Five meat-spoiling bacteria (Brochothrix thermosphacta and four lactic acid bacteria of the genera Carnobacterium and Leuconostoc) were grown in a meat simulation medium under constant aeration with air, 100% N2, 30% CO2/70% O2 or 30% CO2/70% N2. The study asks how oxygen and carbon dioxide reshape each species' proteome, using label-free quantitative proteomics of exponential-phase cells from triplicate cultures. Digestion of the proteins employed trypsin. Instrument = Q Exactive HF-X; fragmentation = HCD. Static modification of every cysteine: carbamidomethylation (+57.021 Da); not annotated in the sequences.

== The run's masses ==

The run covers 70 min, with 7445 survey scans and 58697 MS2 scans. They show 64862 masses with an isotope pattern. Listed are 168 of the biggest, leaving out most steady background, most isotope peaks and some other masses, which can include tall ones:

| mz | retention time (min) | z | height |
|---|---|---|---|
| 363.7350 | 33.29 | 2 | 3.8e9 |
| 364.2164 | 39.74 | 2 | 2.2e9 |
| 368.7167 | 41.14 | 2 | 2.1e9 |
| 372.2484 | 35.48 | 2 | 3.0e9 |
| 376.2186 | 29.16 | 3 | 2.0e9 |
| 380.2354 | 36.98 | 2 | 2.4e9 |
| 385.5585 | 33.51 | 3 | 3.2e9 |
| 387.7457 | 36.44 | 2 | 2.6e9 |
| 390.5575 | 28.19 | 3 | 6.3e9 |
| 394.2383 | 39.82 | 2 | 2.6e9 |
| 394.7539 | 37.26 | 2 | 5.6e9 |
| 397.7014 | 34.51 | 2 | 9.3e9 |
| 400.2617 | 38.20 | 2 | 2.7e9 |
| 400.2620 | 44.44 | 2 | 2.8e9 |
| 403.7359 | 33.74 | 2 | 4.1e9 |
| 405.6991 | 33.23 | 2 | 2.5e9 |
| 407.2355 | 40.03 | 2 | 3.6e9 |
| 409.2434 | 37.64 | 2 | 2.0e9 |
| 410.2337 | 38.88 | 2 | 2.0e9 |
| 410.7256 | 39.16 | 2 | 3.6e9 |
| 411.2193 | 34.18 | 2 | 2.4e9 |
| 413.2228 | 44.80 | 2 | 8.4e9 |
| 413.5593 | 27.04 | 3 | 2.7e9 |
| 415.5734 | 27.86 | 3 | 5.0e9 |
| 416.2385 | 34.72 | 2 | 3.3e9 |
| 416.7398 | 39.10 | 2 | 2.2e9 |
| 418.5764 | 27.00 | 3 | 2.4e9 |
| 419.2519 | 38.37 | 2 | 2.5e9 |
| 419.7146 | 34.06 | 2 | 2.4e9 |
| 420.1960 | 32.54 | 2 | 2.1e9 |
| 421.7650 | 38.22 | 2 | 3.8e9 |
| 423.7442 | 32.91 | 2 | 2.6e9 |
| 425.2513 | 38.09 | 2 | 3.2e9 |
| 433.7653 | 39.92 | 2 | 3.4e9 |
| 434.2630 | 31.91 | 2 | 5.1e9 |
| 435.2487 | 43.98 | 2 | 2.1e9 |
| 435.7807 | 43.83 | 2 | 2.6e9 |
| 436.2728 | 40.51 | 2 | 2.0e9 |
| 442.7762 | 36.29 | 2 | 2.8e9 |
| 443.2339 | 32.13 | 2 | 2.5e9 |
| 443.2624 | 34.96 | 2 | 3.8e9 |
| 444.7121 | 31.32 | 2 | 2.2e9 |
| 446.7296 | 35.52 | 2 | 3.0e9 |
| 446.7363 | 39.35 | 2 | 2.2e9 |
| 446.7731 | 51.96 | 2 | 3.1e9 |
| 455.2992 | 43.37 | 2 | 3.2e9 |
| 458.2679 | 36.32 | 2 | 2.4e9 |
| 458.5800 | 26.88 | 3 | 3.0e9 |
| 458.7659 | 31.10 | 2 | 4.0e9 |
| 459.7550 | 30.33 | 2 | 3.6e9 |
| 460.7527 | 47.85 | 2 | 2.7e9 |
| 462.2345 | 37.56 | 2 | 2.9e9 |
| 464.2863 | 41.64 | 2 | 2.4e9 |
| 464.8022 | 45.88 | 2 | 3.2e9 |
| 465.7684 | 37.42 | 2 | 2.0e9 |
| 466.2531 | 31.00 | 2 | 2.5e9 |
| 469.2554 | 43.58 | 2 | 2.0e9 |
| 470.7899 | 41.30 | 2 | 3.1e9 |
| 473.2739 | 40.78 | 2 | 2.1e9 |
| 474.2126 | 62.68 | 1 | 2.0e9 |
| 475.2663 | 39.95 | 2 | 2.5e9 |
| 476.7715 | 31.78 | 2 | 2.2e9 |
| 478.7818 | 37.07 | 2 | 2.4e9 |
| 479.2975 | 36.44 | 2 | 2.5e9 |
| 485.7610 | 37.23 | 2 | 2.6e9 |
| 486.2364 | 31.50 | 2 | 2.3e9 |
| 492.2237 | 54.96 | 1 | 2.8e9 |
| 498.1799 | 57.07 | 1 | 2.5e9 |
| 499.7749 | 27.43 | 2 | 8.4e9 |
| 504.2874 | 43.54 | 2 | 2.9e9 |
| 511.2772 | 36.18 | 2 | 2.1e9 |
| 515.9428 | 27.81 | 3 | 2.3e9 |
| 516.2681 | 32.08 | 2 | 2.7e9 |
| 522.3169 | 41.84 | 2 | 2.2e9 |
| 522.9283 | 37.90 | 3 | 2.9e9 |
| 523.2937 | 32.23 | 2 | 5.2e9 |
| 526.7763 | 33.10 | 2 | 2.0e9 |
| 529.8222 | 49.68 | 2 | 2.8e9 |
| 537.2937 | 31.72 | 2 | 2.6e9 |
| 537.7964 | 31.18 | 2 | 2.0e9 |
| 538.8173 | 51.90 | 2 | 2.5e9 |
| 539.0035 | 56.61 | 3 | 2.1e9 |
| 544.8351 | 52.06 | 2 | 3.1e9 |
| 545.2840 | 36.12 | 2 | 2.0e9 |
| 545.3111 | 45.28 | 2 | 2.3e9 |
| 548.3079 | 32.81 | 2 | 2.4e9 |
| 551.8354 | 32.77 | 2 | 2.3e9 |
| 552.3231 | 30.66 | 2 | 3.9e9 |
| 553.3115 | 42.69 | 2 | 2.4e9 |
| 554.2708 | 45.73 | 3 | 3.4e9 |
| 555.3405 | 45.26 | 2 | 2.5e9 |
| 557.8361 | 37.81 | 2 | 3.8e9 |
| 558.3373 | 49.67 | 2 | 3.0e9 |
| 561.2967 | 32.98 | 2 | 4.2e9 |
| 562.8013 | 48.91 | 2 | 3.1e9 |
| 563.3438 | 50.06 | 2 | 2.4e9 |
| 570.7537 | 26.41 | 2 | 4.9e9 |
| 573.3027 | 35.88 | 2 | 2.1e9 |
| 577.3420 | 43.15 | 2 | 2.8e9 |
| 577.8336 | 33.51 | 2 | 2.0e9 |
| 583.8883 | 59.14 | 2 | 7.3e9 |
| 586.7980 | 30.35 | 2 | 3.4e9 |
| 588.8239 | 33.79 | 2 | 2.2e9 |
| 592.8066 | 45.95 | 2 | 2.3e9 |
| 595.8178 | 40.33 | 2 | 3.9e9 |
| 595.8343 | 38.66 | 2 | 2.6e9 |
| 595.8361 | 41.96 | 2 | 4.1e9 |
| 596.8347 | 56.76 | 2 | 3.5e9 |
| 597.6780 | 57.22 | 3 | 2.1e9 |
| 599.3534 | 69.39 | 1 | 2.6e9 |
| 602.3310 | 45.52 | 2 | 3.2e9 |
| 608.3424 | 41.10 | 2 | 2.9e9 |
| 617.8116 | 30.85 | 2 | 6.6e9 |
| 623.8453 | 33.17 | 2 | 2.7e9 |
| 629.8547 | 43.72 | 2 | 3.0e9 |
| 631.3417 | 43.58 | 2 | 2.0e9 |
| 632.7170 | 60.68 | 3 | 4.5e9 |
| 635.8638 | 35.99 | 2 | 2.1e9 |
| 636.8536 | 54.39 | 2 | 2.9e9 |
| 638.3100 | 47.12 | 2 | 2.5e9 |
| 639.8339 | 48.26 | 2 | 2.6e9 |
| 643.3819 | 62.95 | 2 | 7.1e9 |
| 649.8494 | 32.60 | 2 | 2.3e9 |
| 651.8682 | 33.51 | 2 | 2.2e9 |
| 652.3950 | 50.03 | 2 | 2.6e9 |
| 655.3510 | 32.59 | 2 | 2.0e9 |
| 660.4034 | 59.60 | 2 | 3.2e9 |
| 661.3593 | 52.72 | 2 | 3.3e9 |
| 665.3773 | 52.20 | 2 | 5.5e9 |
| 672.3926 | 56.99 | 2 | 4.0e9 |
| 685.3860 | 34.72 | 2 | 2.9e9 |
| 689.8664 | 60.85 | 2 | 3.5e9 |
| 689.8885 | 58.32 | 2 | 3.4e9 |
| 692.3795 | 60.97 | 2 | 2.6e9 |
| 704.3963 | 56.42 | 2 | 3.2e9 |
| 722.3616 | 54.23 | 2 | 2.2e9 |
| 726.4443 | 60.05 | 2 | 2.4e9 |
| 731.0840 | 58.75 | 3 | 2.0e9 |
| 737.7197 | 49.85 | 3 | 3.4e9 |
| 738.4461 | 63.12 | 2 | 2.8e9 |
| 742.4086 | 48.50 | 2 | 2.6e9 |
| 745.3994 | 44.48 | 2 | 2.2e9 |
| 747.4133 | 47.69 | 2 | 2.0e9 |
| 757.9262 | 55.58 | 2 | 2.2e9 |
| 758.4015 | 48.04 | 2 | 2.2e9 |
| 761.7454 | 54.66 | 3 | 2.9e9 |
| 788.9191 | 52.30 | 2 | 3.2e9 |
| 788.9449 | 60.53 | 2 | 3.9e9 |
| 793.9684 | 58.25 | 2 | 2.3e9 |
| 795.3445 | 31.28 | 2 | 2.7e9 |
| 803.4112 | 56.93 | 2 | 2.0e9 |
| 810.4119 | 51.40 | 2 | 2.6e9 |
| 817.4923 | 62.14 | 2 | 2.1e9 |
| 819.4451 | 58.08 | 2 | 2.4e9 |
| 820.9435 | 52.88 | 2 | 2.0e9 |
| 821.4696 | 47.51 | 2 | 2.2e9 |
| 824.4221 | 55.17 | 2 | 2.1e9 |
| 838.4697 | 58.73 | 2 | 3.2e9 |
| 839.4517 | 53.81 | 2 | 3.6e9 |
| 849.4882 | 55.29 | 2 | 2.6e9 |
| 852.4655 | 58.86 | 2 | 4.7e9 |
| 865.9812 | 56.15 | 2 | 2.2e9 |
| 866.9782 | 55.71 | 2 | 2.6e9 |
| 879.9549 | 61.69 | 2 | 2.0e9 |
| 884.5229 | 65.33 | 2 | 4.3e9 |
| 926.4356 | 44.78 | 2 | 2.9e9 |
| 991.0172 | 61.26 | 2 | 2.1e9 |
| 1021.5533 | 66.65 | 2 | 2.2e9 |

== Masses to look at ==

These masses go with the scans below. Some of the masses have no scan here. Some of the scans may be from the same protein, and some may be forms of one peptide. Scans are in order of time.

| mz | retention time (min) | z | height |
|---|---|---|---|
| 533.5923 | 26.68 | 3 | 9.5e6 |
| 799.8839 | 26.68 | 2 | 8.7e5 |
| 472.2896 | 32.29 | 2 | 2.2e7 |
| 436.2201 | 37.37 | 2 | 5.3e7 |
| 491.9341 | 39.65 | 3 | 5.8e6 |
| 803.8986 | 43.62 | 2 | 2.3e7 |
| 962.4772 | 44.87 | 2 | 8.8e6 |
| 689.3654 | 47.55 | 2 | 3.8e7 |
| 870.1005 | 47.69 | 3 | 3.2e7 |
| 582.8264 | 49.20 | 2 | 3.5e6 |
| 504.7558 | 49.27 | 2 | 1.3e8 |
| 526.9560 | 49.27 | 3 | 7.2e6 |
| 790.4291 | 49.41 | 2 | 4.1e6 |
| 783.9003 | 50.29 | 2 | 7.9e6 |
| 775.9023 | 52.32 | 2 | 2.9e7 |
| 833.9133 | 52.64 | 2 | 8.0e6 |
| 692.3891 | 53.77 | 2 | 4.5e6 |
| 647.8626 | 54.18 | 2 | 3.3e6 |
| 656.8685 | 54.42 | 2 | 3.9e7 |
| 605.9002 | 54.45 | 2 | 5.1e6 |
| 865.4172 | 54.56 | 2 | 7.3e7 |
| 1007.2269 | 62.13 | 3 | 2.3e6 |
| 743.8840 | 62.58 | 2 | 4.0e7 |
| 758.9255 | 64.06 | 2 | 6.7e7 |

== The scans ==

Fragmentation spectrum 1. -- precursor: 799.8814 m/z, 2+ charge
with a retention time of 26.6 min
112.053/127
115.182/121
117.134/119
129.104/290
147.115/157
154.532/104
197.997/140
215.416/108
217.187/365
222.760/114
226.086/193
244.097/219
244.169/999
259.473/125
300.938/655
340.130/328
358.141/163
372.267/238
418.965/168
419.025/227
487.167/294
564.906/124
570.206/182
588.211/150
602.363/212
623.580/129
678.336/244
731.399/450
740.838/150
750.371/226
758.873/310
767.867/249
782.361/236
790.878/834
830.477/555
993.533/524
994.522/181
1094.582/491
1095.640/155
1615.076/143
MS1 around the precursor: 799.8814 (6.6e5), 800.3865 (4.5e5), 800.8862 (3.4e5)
Ions assigned:
147.12: y(1) +K
244.17: y(2) +P
372.27: y(3) +K
602.36: y(5) +TE
731.40: y(6) +E
830.48: y(7) +V
993.53: y(8) +Y
1094.58: y(9) +T
678.34: y(11) 2+ +NM[Oxidation]
244.10: b(2) +EN
358.14: b(3) +N
129.10: y(1)-H2O
226.09: b(2)-H2O
340.13: b(3)-H2O
487.17: b(4)-H2O
588.21: b(5)-H2O
790.88: p-H2O 2+
Rank 1: ENNM[Oxidation]TYVETEKPK
Probability: 0.99
From: Endonuclease MutS2 (mutSB, A0A1D2L830)

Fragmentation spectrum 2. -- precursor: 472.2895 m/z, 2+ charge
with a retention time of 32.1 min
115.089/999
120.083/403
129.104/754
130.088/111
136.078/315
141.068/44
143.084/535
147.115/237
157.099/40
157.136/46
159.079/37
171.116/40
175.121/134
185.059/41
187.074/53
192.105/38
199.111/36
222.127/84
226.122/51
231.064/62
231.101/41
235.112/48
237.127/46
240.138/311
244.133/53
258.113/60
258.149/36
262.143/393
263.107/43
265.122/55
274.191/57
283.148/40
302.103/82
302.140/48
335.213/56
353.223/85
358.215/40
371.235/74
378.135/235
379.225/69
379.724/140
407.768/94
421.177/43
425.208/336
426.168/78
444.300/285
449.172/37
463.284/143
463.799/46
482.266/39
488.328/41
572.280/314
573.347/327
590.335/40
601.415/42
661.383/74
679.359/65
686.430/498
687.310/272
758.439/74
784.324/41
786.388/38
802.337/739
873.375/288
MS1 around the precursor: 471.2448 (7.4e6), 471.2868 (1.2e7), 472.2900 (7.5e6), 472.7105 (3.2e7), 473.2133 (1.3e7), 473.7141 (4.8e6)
Ions assigned:
175.12: y(1) +R
274.19: y(2) +V
444.30: y(4) +GI
573.35: y(5) +E
686.43: y(6) +L
407.77: y(7) 2+ +K
258.15: b(2) +EK
371.24: b(3) +L
240.14: b(2)-H2O
353.22: b(3)-H2O
482.27: b(4)-H2O
463.28: p-H2O 2+
Rank 1: EKLEGIVR
Probability: 0.99
From: Endonuclease MutS2 (mutSB, A0A1D2L830)

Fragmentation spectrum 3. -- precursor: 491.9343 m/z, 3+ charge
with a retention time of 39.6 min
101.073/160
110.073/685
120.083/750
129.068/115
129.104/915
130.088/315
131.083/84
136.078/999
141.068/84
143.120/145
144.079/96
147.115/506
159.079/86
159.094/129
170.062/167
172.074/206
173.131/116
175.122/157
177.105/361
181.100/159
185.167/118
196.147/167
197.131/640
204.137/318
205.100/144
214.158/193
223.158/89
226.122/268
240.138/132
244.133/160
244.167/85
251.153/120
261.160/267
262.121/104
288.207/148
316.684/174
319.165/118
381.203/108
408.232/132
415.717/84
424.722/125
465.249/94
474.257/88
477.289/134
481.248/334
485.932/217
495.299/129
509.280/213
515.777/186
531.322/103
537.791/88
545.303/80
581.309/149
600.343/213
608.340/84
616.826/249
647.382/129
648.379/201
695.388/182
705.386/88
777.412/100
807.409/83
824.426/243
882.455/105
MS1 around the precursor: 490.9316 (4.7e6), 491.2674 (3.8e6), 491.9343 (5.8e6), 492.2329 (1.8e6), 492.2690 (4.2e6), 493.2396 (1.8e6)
Ions assigned:
147.12: y(1) +K
261.16: y(2) +N
131.08: y(2) 2+
408.23: y(3) +F
509.28: y(4) +T
695.39: y(6) +SV
824.43: y(7) +E
481.25: y(8) 2+ +H
537.79: y(9) 2+ +L
581.31: y(10) 2+ +S
616.83: y(11) 2+ +A
129.10: y(1)-H2O
130.09: y(1)-NH3
244.13: y(2)-NH3
495.30: b(5)-H2O
316.68: b(6)-H2O 2+
381.20: b(7)-H2O 2+
424.72: b(8)-H2O 2+
474.26: b(9)-H2O 2+
101.07: a(1)
214.16: a(2)
485.93: p-H2O 3+
141.07: internal AS-H2O
159.08: internal AS
223.16: internal LH-CO
251.15: internal LH
262.12: internal FN
110.07: immonium H
120.08: immonium F
Rank 1: QLASLHESVTFNK
Probability: 0.99
From: UPF0358 protein BTBSAS_30079 (ylaN, A0A1D2LHW6)

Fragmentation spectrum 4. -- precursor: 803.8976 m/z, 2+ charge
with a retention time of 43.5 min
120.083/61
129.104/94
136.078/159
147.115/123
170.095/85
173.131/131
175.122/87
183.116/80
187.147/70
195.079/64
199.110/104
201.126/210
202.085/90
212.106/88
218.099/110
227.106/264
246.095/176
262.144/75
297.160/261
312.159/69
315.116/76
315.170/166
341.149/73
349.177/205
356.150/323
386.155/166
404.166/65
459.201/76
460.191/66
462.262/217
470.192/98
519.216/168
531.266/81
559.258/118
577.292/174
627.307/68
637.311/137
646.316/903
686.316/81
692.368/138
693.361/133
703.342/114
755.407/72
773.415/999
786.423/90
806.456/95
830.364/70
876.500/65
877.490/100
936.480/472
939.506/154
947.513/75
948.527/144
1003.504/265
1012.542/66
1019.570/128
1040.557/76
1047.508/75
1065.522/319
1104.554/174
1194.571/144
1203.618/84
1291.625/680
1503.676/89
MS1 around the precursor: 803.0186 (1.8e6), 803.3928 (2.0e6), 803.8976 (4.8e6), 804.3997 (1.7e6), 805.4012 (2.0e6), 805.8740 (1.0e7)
Ions assigned:
175.12: y(1) +R
1003.50: y(8)
1104.55: y(9) +T
1203.62: y(10) +V
246.10: b(2) +NM
404.17: b(4) +SA
939.51: y(8)-CH4SO
1040.56: y(9)-CH4SO
315.12: b(3)-H2O
386.16: b(4)-H2O
218.10: a(2)
Rank 1: NMSAVTPIM[Oxidation]NDELR
Probability: 0.90
From: Endonuclease MutS2 (mutSB, A0A1D2L830)
Likely also present: ISNPEEYPVDLSDK [z=2] - y(1) 147.12, b(2) 201.13, y(2) 262.14, b(3) 315.17, y(3) 349.18, y(4) 462.26, y(5) 577.29, y(7) 773.42, y(8) 936.48, y(9) 1065.52, y(10) 1194.57, y(11) 1291.63

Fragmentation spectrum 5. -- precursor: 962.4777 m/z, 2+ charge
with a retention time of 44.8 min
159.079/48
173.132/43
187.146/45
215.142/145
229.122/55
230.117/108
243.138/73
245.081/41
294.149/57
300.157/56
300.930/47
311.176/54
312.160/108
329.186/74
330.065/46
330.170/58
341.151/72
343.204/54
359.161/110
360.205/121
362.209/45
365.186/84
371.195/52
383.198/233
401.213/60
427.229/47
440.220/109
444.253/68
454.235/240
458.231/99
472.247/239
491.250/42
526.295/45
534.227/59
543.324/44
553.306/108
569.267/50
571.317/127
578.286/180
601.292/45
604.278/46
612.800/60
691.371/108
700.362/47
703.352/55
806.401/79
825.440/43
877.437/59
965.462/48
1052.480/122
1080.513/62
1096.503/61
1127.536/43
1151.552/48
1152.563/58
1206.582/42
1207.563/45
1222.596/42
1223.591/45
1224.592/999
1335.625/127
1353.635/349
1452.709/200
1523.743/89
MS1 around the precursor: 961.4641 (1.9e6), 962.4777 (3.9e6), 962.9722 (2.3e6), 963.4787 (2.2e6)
Ions assigned:
362.21: y(3) +NTK
491.25: y(4) +E
578.29: y(5) +S
691.37: y(6) +I
806.40: y(7) +D
877.44: y(8) +A
1127.54: y(10) +YS
1224.59: y(11) +P
612.80: y(11) 2+
1353.64: y(12) +E
1452.71: y(13) +V
1523.74: y(14) +A
243.14: b(2) +EL
330.17: b(3) +S
401.21: b(4) +A
472.25: b(5) +A
571.32: b(6) +V
700.36: b(7) +E
1206.58: y(11)-H2O
1207.56: y(11)-NH3
1335.63: y(12)-H2O
312.16: b(3)-H2O
383.20: b(4)-H2O
454.24: b(5)-H2O
553.31: b(6)-H2O
215.14: a(2)
444.25: a(5)
543.32: a(6)
159.08: internal SA
229.12: internal VE
230.12: internal SAA
300.16: internal AVE
329.19: internal SAAV
343.20: internal LSAA
371.20: internal AAVE
534.23: internal PYSAD
Rank 1: ELSAAVEPYSADISENTK
Probability: 0.99
From: Endonuclease MutS2 (mutSB, A0A1D2L830)

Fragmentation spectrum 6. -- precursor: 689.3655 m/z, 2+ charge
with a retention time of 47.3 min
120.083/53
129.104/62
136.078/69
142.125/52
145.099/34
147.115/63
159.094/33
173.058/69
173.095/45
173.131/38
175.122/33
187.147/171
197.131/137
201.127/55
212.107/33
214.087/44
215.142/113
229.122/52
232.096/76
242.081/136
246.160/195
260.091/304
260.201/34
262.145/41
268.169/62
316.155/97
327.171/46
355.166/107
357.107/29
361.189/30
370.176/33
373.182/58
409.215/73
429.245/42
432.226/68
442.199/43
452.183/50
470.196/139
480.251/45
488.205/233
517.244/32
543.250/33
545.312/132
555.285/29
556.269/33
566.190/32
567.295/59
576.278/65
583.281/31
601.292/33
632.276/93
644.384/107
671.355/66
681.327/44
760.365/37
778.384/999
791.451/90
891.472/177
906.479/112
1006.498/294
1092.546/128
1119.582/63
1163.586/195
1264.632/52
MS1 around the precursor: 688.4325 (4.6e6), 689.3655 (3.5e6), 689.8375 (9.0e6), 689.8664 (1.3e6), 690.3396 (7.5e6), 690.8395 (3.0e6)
Ions assigned:
175.12: y(1) +R
246.16: y(2) +A
361.19: y(3) +D
432.23: y(4) +A
545.31: y(5) +I
644.38: y(6) +V
791.45: y(7) +F
906.48: y(8) +D
1092.55: y(10) +GE
1163.59: y(11) +A
1264.63: y(12) +T
215.14: b(2) +IT
197.13: b(2)-H2O
268.17: b(3)-H2O
187.15: a(2)
120.08: immonium F
Rank 1: ITAGEDFVIADAR
Probability: 0.99
From: K-turn RNA binding protein (rulQ, A0A1D2KQW7)
Likely also present: DGSLDIPNSAFDK [z=2] - y(1) 147.12, b(2) 173.06, b(3) 260.09, y(2) 262.15, y(3) 409.22, y(4) 480.25, b(5) 488.21, b(6) 601.29, y(6) 681.33, y(7) 778.38, y(8) 891.47, y(9) 1006.50, y(10) 1119.58

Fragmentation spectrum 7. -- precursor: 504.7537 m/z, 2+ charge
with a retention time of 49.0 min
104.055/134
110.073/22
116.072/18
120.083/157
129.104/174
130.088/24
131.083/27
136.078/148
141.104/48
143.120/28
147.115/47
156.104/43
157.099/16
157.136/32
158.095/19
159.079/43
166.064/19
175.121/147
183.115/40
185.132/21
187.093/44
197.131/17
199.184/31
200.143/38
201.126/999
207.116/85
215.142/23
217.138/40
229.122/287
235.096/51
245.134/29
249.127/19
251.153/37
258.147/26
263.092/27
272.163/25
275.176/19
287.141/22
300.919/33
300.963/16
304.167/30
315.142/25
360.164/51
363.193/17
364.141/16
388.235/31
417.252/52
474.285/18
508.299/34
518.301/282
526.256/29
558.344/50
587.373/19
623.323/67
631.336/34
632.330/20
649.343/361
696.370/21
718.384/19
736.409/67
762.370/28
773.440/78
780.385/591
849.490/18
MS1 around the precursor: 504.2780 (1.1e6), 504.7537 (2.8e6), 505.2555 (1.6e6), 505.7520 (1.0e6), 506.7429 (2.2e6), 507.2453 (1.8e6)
Ions assigned:
175.12: y(1) +R
304.17: y(2) +E
417.25: y(3) +L
518.30: y(4) +T
649.34: y(5) +M
780.39: y(6) +M
229.12: b(2) +DI
360.16: b(3) +M
158.10: y(1)-NH3
287.14: y(2)-NH3
631.34: y(5)-H2O
762.37: y(6)-H2O
201.13: a(2)
197.13: internal TL-H2O
215.14: internal TL
235.10: internal MM-CO
245.13: internal IM
263.09: internal MM
364.14: internal MMT
104.06: immonium M
Rank 1: DIMMTLER
Probability: 0.99
From: UPF0358 protein BTBSAS_30079 (ylaN, A0A1D2LHW6)

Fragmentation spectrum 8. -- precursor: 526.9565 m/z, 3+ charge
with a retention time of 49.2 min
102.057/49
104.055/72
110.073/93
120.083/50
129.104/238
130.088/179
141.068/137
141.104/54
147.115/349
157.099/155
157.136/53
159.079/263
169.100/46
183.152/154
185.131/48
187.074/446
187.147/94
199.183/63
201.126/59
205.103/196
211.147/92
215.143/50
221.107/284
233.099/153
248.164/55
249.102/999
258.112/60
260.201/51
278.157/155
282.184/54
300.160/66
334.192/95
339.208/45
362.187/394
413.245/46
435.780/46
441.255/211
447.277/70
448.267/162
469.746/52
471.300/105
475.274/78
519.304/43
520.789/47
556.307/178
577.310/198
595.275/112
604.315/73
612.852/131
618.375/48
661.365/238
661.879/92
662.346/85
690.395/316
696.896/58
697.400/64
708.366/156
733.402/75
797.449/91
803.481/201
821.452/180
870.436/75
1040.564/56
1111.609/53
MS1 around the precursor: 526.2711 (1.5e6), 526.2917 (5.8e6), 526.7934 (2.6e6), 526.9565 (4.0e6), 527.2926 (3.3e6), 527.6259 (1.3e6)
Ions assigned:
147.12: y(1) +K
260.20: y(2) +L
519.30: y(5) +GMA
618.38: y(6) +V
733.40: y(7) +D
1040.56: y(10) +GIH
520.79: y(10) 2+
1111.61: y(11) +A
556.31: y(11) 2+
612.85: y(12) 2+ +L
441.26: y(13) 3+ +P
696.90: y(14) 2+ +A
187.07: b(2) +GE
258.11: b(3) +A
129.10: y(1)-H2O
130.09: y(1)-NH3
159.08: a(2)
282.18: internal APL
339.21: internal PLAG
102.06: immonium E
104.06: immonium M
110.07: immonium H
697.40: y(14) 2+ M+1
Rank 1: GEAPLAGIHDVGMALK
Probability: 0.99
From: Endonuclease MutS2 (mutSB, A0A1D2L830)

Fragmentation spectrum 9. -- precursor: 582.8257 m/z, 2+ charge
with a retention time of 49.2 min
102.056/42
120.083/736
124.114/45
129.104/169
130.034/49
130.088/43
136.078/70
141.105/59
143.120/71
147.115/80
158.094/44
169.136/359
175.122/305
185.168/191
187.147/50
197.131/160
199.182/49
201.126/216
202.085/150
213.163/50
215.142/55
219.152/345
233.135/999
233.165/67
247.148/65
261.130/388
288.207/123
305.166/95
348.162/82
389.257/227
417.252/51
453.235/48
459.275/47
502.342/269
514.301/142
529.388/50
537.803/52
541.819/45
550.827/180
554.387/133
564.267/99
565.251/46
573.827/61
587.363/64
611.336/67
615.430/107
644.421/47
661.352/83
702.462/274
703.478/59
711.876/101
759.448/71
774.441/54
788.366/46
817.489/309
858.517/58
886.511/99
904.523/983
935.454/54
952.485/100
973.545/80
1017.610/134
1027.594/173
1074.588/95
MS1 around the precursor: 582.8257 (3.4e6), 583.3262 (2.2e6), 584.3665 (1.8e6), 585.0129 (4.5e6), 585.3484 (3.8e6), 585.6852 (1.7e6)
Ions assigned:
175.12: y(1) +R
288.21: y(2) +I
389.26: y(3) +T
502.34: y(4) +I
615.43: y(5) +I
702.46: y(6) +S
817.49: y(7) +D
904.52: y(8) +S
1017.61: y(9) +L
261.13: b(2) +M[Oxidation]L
348.16: b(3) +S
158.09: y(1)-NH3
886.51: y(8)-H2O
197.13: b(2)-CH4SO
233.14: a(2)
550.83: p-CH4SO 2+
573.83: p-H2O 2+
187.15: internal IT-CO
201.13: internal LS
215.14: internal IT
Rank 1: M[Oxidation]LSDSIITIR
Probability: 0.99
From: Endonuclease MutS2 (mutSB, A0A1D2L830)

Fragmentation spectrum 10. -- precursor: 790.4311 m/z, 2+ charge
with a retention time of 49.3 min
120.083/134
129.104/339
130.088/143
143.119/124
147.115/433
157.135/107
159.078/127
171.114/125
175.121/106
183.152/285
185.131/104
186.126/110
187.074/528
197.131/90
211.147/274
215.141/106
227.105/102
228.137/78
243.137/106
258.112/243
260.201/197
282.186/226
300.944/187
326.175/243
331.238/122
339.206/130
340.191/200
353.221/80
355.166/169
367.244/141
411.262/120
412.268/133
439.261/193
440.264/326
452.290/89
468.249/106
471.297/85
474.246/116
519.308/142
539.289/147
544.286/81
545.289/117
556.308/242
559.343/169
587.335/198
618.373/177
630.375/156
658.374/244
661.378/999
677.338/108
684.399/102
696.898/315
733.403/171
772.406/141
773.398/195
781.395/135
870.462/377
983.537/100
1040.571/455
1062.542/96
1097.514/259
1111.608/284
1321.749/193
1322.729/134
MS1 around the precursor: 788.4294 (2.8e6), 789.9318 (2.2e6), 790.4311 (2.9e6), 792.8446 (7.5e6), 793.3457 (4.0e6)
Ions assigned:
147.12: y(1) +K
260.20: y(2) +L
331.24: y(3) +A
519.31: y(5) +GM
618.37: y(6) +V
733.40: y(7) +D
870.46: y(8) +H
1040.57: y(10) +GI
1111.61: y(11) +A
556.31: y(11) 2+
1321.75: y(13) +PL
661.38: y(13) 2+
696.90: y(14) 2+ +A
187.07: b(2) +GE
258.11: b(3) +A
355.17: b(4) +P
468.25: b(5) +L
539.29: b(6) +A
129.10: y(1)-H2O
130.09: y(1)-NH3
159.08: a(2)
143.12: internal GI-CO
157.14: internal LA-CO
171.11: internal GI
183.15: internal PL-CO
185.13: internal LA
211.15: internal PL
282.19: internal APL
339.21: internal PLAG
353.22: internal APLA
452.29: internal PLAGI
Rank 1: GEAPLAGIHDVGMALK isolated at M+1
Probability: 0.99
From: Endonuclease MutS2 (mutSB, A0A1D2L830)

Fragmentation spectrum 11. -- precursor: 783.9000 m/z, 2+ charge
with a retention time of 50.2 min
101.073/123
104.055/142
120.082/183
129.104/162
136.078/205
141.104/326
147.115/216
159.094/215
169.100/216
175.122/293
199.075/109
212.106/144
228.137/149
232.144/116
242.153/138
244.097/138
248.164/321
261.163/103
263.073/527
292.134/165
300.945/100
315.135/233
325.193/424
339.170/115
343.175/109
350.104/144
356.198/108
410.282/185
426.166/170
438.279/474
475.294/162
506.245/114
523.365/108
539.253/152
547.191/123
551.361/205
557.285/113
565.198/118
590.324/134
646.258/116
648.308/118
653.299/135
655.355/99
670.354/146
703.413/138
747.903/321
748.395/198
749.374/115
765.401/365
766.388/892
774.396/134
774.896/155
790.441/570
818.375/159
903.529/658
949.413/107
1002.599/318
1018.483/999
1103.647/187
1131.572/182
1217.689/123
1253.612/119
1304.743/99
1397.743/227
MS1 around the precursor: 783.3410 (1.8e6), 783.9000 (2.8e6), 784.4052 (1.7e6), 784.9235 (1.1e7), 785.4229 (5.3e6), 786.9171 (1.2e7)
Ions assigned:
147.12: y(1) +K
248.16: y(2) +T
475.29: y(4) +NI
590.32: y(5) +D
703.41: y(6) +L
790.44: y(7) +S
903.53: y(8) +L
1002.60: y(9) +V
1103.65: y(10) +T
1217.69: y(11) +N
263.07: b(2) +M[Oxidation]D
350.10: b(3) +S
565.20: b(5) +NT
129.10: y(1)-H2O
199.08: b(2)-CH4SO
547.19: b(5)-H2O
646.26: b(6)-H2O
774.90: p-H2O 2+
104.06: immonium M
Rank 1: M[Oxidation]DSNTVLSLDNITK
Probability: 0.99
From: ABC transporter ATP-binding protein (yhcH, A0A1D2JW17)

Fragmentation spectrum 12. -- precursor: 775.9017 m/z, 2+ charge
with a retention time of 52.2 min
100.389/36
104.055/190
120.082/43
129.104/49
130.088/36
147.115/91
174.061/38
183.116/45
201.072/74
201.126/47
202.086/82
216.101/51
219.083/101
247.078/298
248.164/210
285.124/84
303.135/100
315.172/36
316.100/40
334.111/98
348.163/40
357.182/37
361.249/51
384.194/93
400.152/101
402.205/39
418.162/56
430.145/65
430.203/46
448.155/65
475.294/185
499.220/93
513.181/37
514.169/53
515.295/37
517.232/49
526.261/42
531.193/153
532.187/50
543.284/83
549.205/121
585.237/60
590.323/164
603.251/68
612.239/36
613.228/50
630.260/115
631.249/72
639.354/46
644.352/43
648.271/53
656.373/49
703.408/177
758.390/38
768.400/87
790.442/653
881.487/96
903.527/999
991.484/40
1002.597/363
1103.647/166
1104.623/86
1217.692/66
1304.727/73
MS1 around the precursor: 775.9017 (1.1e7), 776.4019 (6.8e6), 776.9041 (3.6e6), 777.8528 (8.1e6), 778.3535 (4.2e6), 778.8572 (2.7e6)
Compared with scan 11, this peptide measures about 16.00 Da lighter. Recurring here: scan 11's y(4), y(5), y(6), y(7), y(8), y(9), y(10) and y(11). Shifted by that mass: scan 11's b(2) to 247.08, b(3) to 334.11, b(5) to 549.21.
Ions assigned:
147.12: y(1) +K
248.16: y(2) +T
361.25: y(3) +I
475.29: y(4) +N
590.32: y(5) +D
703.41: y(6) +L
790.44: y(7) +S
903.53: y(8) +L
1002.60: y(9) +V
1103.65: y(10) +T
1217.69: y(11) +N
1304.73: y(12) +S
247.08: b(2) +MD
334.11: b(3) +S
448.16: b(4) +N
549.21: b(5) +T
648.27: b(6) +V
129.10: y(1)-H2O
130.09: y(1)-NH3
644.35: y(12)-NH3 2+
316.10: b(3)-H2O
430.15: b(4)-H2O
531.19: b(5)-H2O
630.26: b(6)-H2O
631.25: b(6)-NH3
219.08: a(2)
183.12: internal TV-H2O
201.13: internal TV
202.09: internal SN
216.10: internal NT
285.12: internal SNT-H2O
303.14: internal SNT
315.17: internal NTV
402.21: internal SNTV
418.16: internal DSNT
430.20: internal SLDN
104.06: immonium M
Rank 1: MDSNTVLSLDNITK
Probability: 0.99
From: ABC transporter ATP-binding protein (yhcH, A0A1D2JW17)

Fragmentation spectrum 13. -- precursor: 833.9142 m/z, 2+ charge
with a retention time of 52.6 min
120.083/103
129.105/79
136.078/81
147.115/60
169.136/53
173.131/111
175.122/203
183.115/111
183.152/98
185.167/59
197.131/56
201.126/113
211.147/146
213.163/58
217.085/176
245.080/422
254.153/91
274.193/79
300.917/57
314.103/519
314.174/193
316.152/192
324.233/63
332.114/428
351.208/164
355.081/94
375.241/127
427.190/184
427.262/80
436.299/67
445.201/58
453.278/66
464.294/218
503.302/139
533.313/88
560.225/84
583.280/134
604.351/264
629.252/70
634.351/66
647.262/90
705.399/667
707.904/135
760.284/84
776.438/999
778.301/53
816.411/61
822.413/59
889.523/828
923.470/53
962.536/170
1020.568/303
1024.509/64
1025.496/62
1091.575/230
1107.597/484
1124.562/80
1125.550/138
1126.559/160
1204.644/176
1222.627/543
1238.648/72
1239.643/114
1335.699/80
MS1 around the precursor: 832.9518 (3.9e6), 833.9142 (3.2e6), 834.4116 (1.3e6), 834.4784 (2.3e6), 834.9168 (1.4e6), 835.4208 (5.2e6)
Ions assigned:
175.12: y(1) +R
274.19: y(2) +V
375.24: y(3) +T
503.30: y(4) +Q
604.35: y(5) +T
705.40: y(6) +T
776.44: y(7) +A
889.52: y(8) +L
1020.57: y(9) +M
1107.60: y(10) +S
1222.63: y(11) +D
1335.70: y(12) +L
245.08: b(2) +DE
332.11: b(3) +S
445.20: b(4) +L
560.23: b(5) +D
647.26: b(6) +S
778.30: b(7) +M
314.10: b(3)-H2O
427.19: b(4)-H2O
629.25: b(6)-H2O
760.28: b(7)-H2O
217.09: a(2)
173.13: internal SL-CO
183.12: internal SL-H2O
201.13: internal SL
316.15: internal SLD
Rank 1: DESLDSMLATTQTVR
Probability: 0.99
From: ABC transporter ATP-binding protein (yhcH, A0A1D2JW17)

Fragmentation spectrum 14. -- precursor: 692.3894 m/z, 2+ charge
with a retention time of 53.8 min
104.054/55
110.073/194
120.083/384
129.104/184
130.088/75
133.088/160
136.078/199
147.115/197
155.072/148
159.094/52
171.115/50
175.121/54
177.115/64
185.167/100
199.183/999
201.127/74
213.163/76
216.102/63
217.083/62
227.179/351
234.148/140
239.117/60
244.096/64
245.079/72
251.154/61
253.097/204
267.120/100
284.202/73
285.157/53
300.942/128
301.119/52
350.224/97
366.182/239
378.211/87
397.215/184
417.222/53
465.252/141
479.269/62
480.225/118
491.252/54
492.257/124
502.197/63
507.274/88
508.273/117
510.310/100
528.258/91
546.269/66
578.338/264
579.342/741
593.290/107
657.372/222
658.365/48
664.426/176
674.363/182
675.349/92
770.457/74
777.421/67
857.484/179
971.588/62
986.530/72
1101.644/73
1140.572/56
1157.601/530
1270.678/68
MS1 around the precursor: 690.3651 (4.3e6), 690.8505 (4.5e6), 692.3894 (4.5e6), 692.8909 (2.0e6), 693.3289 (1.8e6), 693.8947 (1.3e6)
Ions assigned:
147.12: y(1) +K
234.15: y(2) +S
397.22: y(3) +Y
657.37: y(5) +FL
770.46: y(6) +I
857.48: y(7) +S
986.53: y(8) +E
1157.60: y(10) +GN
1270.68: y(11) +L
227.18: b(2) +IL
284.20: b(3) +G
129.10: y(1)-H2O
130.09: y(1)-NH3
1140.57: y(10)-NH3
199.18: a(2)
171.12: internal LG
201.13: internal SI
216.10: internal NE-CO
217.08: internal ES
244.10: internal NE
301.12: internal GNE
120.08: immonium F
136.08: immonium Y
Rank 1: ILGNESIFLYSK
Probability: 0.99
From: Putative bacitracin export permease protein BceB (BTBSAS_10287, A0A2X0RWM5)

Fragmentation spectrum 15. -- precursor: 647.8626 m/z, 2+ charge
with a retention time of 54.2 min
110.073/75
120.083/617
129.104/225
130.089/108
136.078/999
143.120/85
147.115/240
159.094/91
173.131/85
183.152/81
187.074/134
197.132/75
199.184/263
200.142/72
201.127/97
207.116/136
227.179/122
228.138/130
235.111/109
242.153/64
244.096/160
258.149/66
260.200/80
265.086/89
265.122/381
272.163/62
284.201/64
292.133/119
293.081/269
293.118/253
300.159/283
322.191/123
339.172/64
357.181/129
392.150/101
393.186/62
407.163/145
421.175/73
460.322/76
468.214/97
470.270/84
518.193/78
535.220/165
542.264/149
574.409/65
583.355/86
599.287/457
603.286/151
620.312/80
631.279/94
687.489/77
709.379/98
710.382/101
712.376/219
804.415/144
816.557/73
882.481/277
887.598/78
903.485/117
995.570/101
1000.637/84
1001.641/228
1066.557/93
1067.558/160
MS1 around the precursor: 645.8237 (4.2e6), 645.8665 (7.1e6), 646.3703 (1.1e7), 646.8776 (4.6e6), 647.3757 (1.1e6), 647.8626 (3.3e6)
Ions assigned:
147.12: y(1) +K
542.26: y(6)
599.29: y(7) +G
712.38: y(8) +L
882.48: y(10) +GL
995.57: y(11) +L
187.07: b(2) +GE
300.16: b(3) +I
470.27: b(5) +LG
583.36: b(6) +L
129.10: y(1)-H2O
130.09: y(1)-NH3
272.16: a(3)
284.20: internal ILG
Rank 1: GEILGLLGPN[Ammonia-loss]GSGK
Probability: 0.70
From: ABC transporter ATP-binding protein (yhcH, A0A1D2JW17), if the peptide is right

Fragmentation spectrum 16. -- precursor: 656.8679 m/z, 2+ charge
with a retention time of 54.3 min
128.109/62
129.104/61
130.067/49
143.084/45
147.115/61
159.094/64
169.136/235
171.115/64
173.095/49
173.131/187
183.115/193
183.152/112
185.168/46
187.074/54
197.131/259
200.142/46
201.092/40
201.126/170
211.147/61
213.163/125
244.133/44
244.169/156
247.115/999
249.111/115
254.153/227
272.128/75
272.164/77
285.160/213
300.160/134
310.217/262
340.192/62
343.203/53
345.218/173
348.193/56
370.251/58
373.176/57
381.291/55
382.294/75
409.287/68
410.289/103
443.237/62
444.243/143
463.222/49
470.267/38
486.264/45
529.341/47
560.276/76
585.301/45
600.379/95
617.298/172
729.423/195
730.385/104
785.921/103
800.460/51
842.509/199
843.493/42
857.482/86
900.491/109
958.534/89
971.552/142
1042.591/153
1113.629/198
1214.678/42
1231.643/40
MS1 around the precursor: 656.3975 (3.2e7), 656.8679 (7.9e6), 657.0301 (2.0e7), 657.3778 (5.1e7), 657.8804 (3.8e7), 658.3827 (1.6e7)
Ions assigned:
147.12: y(1) +K
348.19: y(4) +GSG
463.22: y(5) +N[Deamidated]
560.28: y(6) +P
617.30: y(7) +G
730.39: y(8) +L
900.49: y(10) +GL
187.07: b(2) +GE
300.16: b(3) +I
470.27: b(5) +LG
129.10: y(1)-H2O
272.16: a(3)
Rank 1: GEILGLLGPN[Deamidated]GSGK
Probability: 0.90
From: ABC transporter ATP-binding protein (yhcH, A0A1D2JW17)

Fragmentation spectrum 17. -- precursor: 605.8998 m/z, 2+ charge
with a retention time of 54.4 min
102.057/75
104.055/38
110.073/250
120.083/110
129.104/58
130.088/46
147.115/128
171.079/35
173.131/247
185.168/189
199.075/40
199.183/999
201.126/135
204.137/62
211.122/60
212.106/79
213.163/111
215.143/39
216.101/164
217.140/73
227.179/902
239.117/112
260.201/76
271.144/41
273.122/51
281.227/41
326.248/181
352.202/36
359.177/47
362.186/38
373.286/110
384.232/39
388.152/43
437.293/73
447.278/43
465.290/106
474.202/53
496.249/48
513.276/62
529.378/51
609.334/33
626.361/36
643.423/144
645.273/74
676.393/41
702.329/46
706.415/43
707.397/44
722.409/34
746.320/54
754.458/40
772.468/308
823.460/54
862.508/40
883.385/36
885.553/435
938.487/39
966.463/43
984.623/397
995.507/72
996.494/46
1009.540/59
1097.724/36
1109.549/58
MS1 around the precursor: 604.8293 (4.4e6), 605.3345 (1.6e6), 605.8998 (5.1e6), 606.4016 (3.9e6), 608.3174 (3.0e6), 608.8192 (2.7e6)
Ions assigned:
147.12: y(1) +K
260.20: y(2) +I
373.29: y(3) +I
529.38: y(5) +GV
643.42: y(6) +N
772.47: y(7) +E
885.55: y(8) +L
984.62: y(9) +V
227.18: b(2) +LL
326.25: b(3) +V
129.10: y(1)-H2O
130.09: y(1)-NH3
754.46: y(7)-H2O
199.18: a(2)
185.17: internal LV-CO
213.16: internal LV
271.14: internal NGV
384.23: internal NGVI
102.06: immonium E
Rank 1: LLVLENGVIIK
Probability: 0.99
From: ABC transporter ATP-binding protein (yhcH, A0A1D2JW17)

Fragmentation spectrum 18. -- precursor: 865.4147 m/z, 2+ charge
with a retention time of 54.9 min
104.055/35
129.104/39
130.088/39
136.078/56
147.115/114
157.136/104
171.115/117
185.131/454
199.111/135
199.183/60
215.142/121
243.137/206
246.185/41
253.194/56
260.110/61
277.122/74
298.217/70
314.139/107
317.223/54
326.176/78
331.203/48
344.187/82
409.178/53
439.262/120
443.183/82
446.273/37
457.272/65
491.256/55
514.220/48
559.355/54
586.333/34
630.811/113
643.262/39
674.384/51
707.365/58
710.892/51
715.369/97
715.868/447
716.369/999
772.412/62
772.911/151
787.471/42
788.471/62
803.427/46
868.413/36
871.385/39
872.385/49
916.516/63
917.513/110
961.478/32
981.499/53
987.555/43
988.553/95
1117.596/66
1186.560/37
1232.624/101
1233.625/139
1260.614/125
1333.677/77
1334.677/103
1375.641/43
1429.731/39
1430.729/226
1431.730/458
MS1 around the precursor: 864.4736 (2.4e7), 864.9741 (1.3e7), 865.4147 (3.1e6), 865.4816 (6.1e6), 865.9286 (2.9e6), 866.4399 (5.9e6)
Ions assigned:
868.41: y(8)
981.50: y(9) +L
260.11: b(2) +MQ
104.06: immonium M
Rank 1: MQTSDSVLSSIGM[Oxidation]AMR
Probability: 0.30
Next best: MQTSDSVLSSIGMAM[Oxidation]R (prob. 0.25)
From: K-turn RNA binding protein (rulQ, A0A1D2KQW7), if the peptide is right

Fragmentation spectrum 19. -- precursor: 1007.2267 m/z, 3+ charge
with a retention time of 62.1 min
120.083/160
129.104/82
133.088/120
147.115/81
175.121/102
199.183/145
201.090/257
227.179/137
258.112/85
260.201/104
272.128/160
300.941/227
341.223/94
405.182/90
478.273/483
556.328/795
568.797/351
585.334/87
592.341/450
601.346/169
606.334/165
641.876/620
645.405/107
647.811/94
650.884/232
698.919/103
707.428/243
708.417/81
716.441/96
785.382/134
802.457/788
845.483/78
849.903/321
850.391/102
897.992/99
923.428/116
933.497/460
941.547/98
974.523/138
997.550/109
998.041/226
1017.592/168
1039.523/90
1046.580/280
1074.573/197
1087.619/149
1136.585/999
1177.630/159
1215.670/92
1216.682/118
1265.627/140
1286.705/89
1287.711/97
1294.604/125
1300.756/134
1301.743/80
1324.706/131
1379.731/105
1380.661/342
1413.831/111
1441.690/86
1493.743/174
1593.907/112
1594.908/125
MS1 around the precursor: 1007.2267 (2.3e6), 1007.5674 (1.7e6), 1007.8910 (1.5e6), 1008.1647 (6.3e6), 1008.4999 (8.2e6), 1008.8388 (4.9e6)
Ions assigned:
175.12: y(1) +R
556.33: y(5)
1039.52: y(10)
1136.59: y(11) +P
568.80: y(11) 2+
1265.63: y(12) +E
1380.66: y(13) +D
1493.74: y(14) +L
341.22: b(4)
1017.59: b(10)
601.35: b(12) 2+ +PS
1300.76: b(13) +V
650.88: b(13) 2+
1413.83: b(14) +L
707.43: b(14) 2+
592.34: b(12)-H2O 2+
641.88: b(13)-H2O 2+
199.18: internal IL-CO
227.18: internal IL
Rank 1: LGVAQAILHNPSVLILDEPTN[Ammonia-loss]GLDPQGVR
Probability: 0.35
From: ABC transporter ATP-binding protein (yhcH, A0A1D2JW17), if the peptide is right

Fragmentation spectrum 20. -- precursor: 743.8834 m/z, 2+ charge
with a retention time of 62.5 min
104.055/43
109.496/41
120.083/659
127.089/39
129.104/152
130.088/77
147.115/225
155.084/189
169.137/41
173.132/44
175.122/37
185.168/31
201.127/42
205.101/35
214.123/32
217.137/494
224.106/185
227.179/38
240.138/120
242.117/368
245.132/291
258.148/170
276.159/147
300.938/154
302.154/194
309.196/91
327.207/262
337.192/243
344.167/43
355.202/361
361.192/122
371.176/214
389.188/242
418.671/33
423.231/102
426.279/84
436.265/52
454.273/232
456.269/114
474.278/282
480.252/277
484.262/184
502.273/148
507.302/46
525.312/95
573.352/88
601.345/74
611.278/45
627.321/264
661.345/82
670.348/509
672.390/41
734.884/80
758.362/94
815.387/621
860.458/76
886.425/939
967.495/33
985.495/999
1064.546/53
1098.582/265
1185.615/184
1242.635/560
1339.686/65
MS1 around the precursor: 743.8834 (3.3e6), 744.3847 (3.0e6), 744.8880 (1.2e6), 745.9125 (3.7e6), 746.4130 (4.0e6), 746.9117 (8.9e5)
Ions assigned:
147.12: y(1) +K
276.16: y(2) +E
423.23: y(3) +F
480.25: y(4) +G
627.32: y(5) +F
758.36: y(6) +M
815.39: y(7) +G
886.43: y(8) +A
985.50: y(9) +V
1098.58: y(10) +I
1185.62: y(11) +S
1242.64: y(12) +G
1339.69: y(13) +P
670.35: y(13) 2+
245.13: b(2) +FP
302.15: b(3) +G
389.19: b(4) +S
502.27: b(5) +I
601.35: b(6) +V
1064.55: b(11)
129.10: y(1)-H2O
130.09: y(1)-NH3
258.15: y(2)-H2O
661.35: y(13)-H2O 2+
371.18: b(4)-H2O
484.26: b(5)-H2O
217.14: a(2)
361.19: a(4)
474.28: a(5)
573.35: a(6)
734.88: p-H2O 2+
127.09: internal PG-CO
155.08: internal PG
173.13: internal SI-CO
201.13: internal SI
205.10: internal FG
224.11: internal PGS-H2O
242.12: internal PGS
355.20: internal PGSI
454.27: internal PGSIV
525.31: internal PGSIVA
104.06: immonium M
120.08: immonium F
Rank 1: FPGSIVAGMFGFEK
Probability: 0.99
From: LemA family protein (lemA, A0A1D2KQS5)

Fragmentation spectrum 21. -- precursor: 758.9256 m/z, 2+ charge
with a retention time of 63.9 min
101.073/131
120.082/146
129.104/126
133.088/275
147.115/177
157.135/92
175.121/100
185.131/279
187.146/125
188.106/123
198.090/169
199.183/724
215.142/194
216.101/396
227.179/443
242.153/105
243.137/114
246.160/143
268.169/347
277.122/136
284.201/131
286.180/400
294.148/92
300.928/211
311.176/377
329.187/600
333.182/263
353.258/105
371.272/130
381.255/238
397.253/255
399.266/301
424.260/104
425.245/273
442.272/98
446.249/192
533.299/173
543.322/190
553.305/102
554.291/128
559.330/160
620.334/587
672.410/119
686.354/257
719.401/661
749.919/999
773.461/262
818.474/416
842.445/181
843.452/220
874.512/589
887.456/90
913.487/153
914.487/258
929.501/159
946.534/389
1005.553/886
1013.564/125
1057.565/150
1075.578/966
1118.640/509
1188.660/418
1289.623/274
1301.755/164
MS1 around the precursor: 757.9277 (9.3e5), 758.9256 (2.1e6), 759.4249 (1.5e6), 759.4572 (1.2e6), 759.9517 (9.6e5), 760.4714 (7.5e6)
Ions assigned:
147.12: y(1) +K
333.18: y(3) +GE
533.30: y(5) +SL
620.33: y(6) +S
719.40: y(7) +V
818.47: y(8) +V
946.53: y(9) +Q
1075.58: y(10) +E
1188.66: y(11) +I
1301.76: y(12) +L
216.10: b(2) +QS
329.19: b(3) +L
442.27: b(4) +I
129.10: y(1)-H2O
929.50: y(9)-NH3
1057.57: y(10)-H2O
198.09: b(2)-H2O
311.18: b(3)-H2O
424.26: b(4)-H2O
425.25: b(4)-NH3
553.31: b(5)-H2O
554.29: b(5)-NH3
101.07: a(1)
188.11: a(2)
749.92: p-H2O 2+
199.18: internal LI-CO
215.14: internal IE-CO
227.18: internal LI
243.14: internal IE
268.17: internal VVS-H2O
286.18: internal VVS
Rank 1: QSLIEQVVSSLGEK
Probability: 0.99
From: Endonuclease MutS2 (mutSB, A0A1D2L830)

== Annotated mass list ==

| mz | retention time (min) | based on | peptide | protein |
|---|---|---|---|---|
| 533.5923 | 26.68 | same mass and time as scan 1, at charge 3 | ENNM[Oxidation]TYVETEKPK | mutSB |
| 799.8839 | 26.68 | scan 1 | ENNM[Oxidation]TYVETEKPK | mutSB |
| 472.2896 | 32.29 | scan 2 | EKLEGIVR | mutSB |
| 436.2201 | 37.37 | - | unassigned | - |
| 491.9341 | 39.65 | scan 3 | QLASLHESVTFNK | ylaN |
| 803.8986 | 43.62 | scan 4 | NMSAVTPIM[Oxidation]NDELR | mutSB |
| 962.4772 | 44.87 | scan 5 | ELSAAVEPYSADISENTK | mutSB |
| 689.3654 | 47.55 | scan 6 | ITAGEDFVIADAR | rulQ |
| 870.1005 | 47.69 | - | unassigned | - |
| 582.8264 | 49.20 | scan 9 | M[Oxidation]LSDSIITIR | mutSB |
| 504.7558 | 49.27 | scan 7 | DIMMTLER | ylaN |
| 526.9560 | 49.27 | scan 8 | GEAPLAGIHDVGMALK | mutSB |
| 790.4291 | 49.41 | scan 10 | GEAPLAGIHDVGMALK isolated at M+1 | mutSB |
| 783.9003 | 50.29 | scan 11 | M[Oxidation]DSNTVLSLDNITK | yhcH |
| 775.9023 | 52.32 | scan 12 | MDSNTVLSLDNITK | yhcH |
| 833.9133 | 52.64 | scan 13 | DESLDSMLATTQTVR | yhcH |
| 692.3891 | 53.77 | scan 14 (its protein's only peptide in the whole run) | ILGNESIFLYSK | Putative bacitracin export permease protein BceB (A0A2X0RWM5) (rests on one peptide) |
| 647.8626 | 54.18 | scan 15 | GEILGLLGPN[Ammonia-loss]GSGK (uncertain) | yhcH, if the peptide is right |
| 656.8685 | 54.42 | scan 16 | GEILGLLGPN[Deamidated]GSGK | yhcH |
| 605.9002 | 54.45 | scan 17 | LLVLENGVIIK | yhcH |
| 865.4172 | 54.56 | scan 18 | MQTSDSVLSSIGM[Oxidation]AMR (only a guess) | rulQ, if the peptide is right |
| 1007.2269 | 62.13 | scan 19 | LGVAQAILHNPSVLILDEPTN[Ammonia-loss]GLDPQGVR (only a guess) | yhcH, if the peptide is right |
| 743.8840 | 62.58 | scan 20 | FPGSIVAGMFGFEK | lemA |
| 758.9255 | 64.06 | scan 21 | QSLIEQVVSSLGEK | mutSB |

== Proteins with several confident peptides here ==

- Scans 1, 2, 4, 5, 8, 9, 10 and 21: 7 peptides of Endonuclease MutS2 (mutSB, A0A1D2L830). These scans cover residues 16-29, 61-76, 170-177, 184-193, 254-271, 288-301 and 679-691 of its 784 residues.
- Scans 3 and 7: 2 peptides of UPF0358 protein BTBSAS_30079 (ylaN, A0A1D2LHW6). These scans cover residues 72-92 of its 92 residues.
- Scans 11, 12, 13, 16 and 17: 4 peptides of ABC transporter ATP-binding protein (yhcH, A0A1D2JW17). These scans cover residues 1-14, 32-45 and 206-231 of its 305 residues. Scans 15 and 19 may belong here too.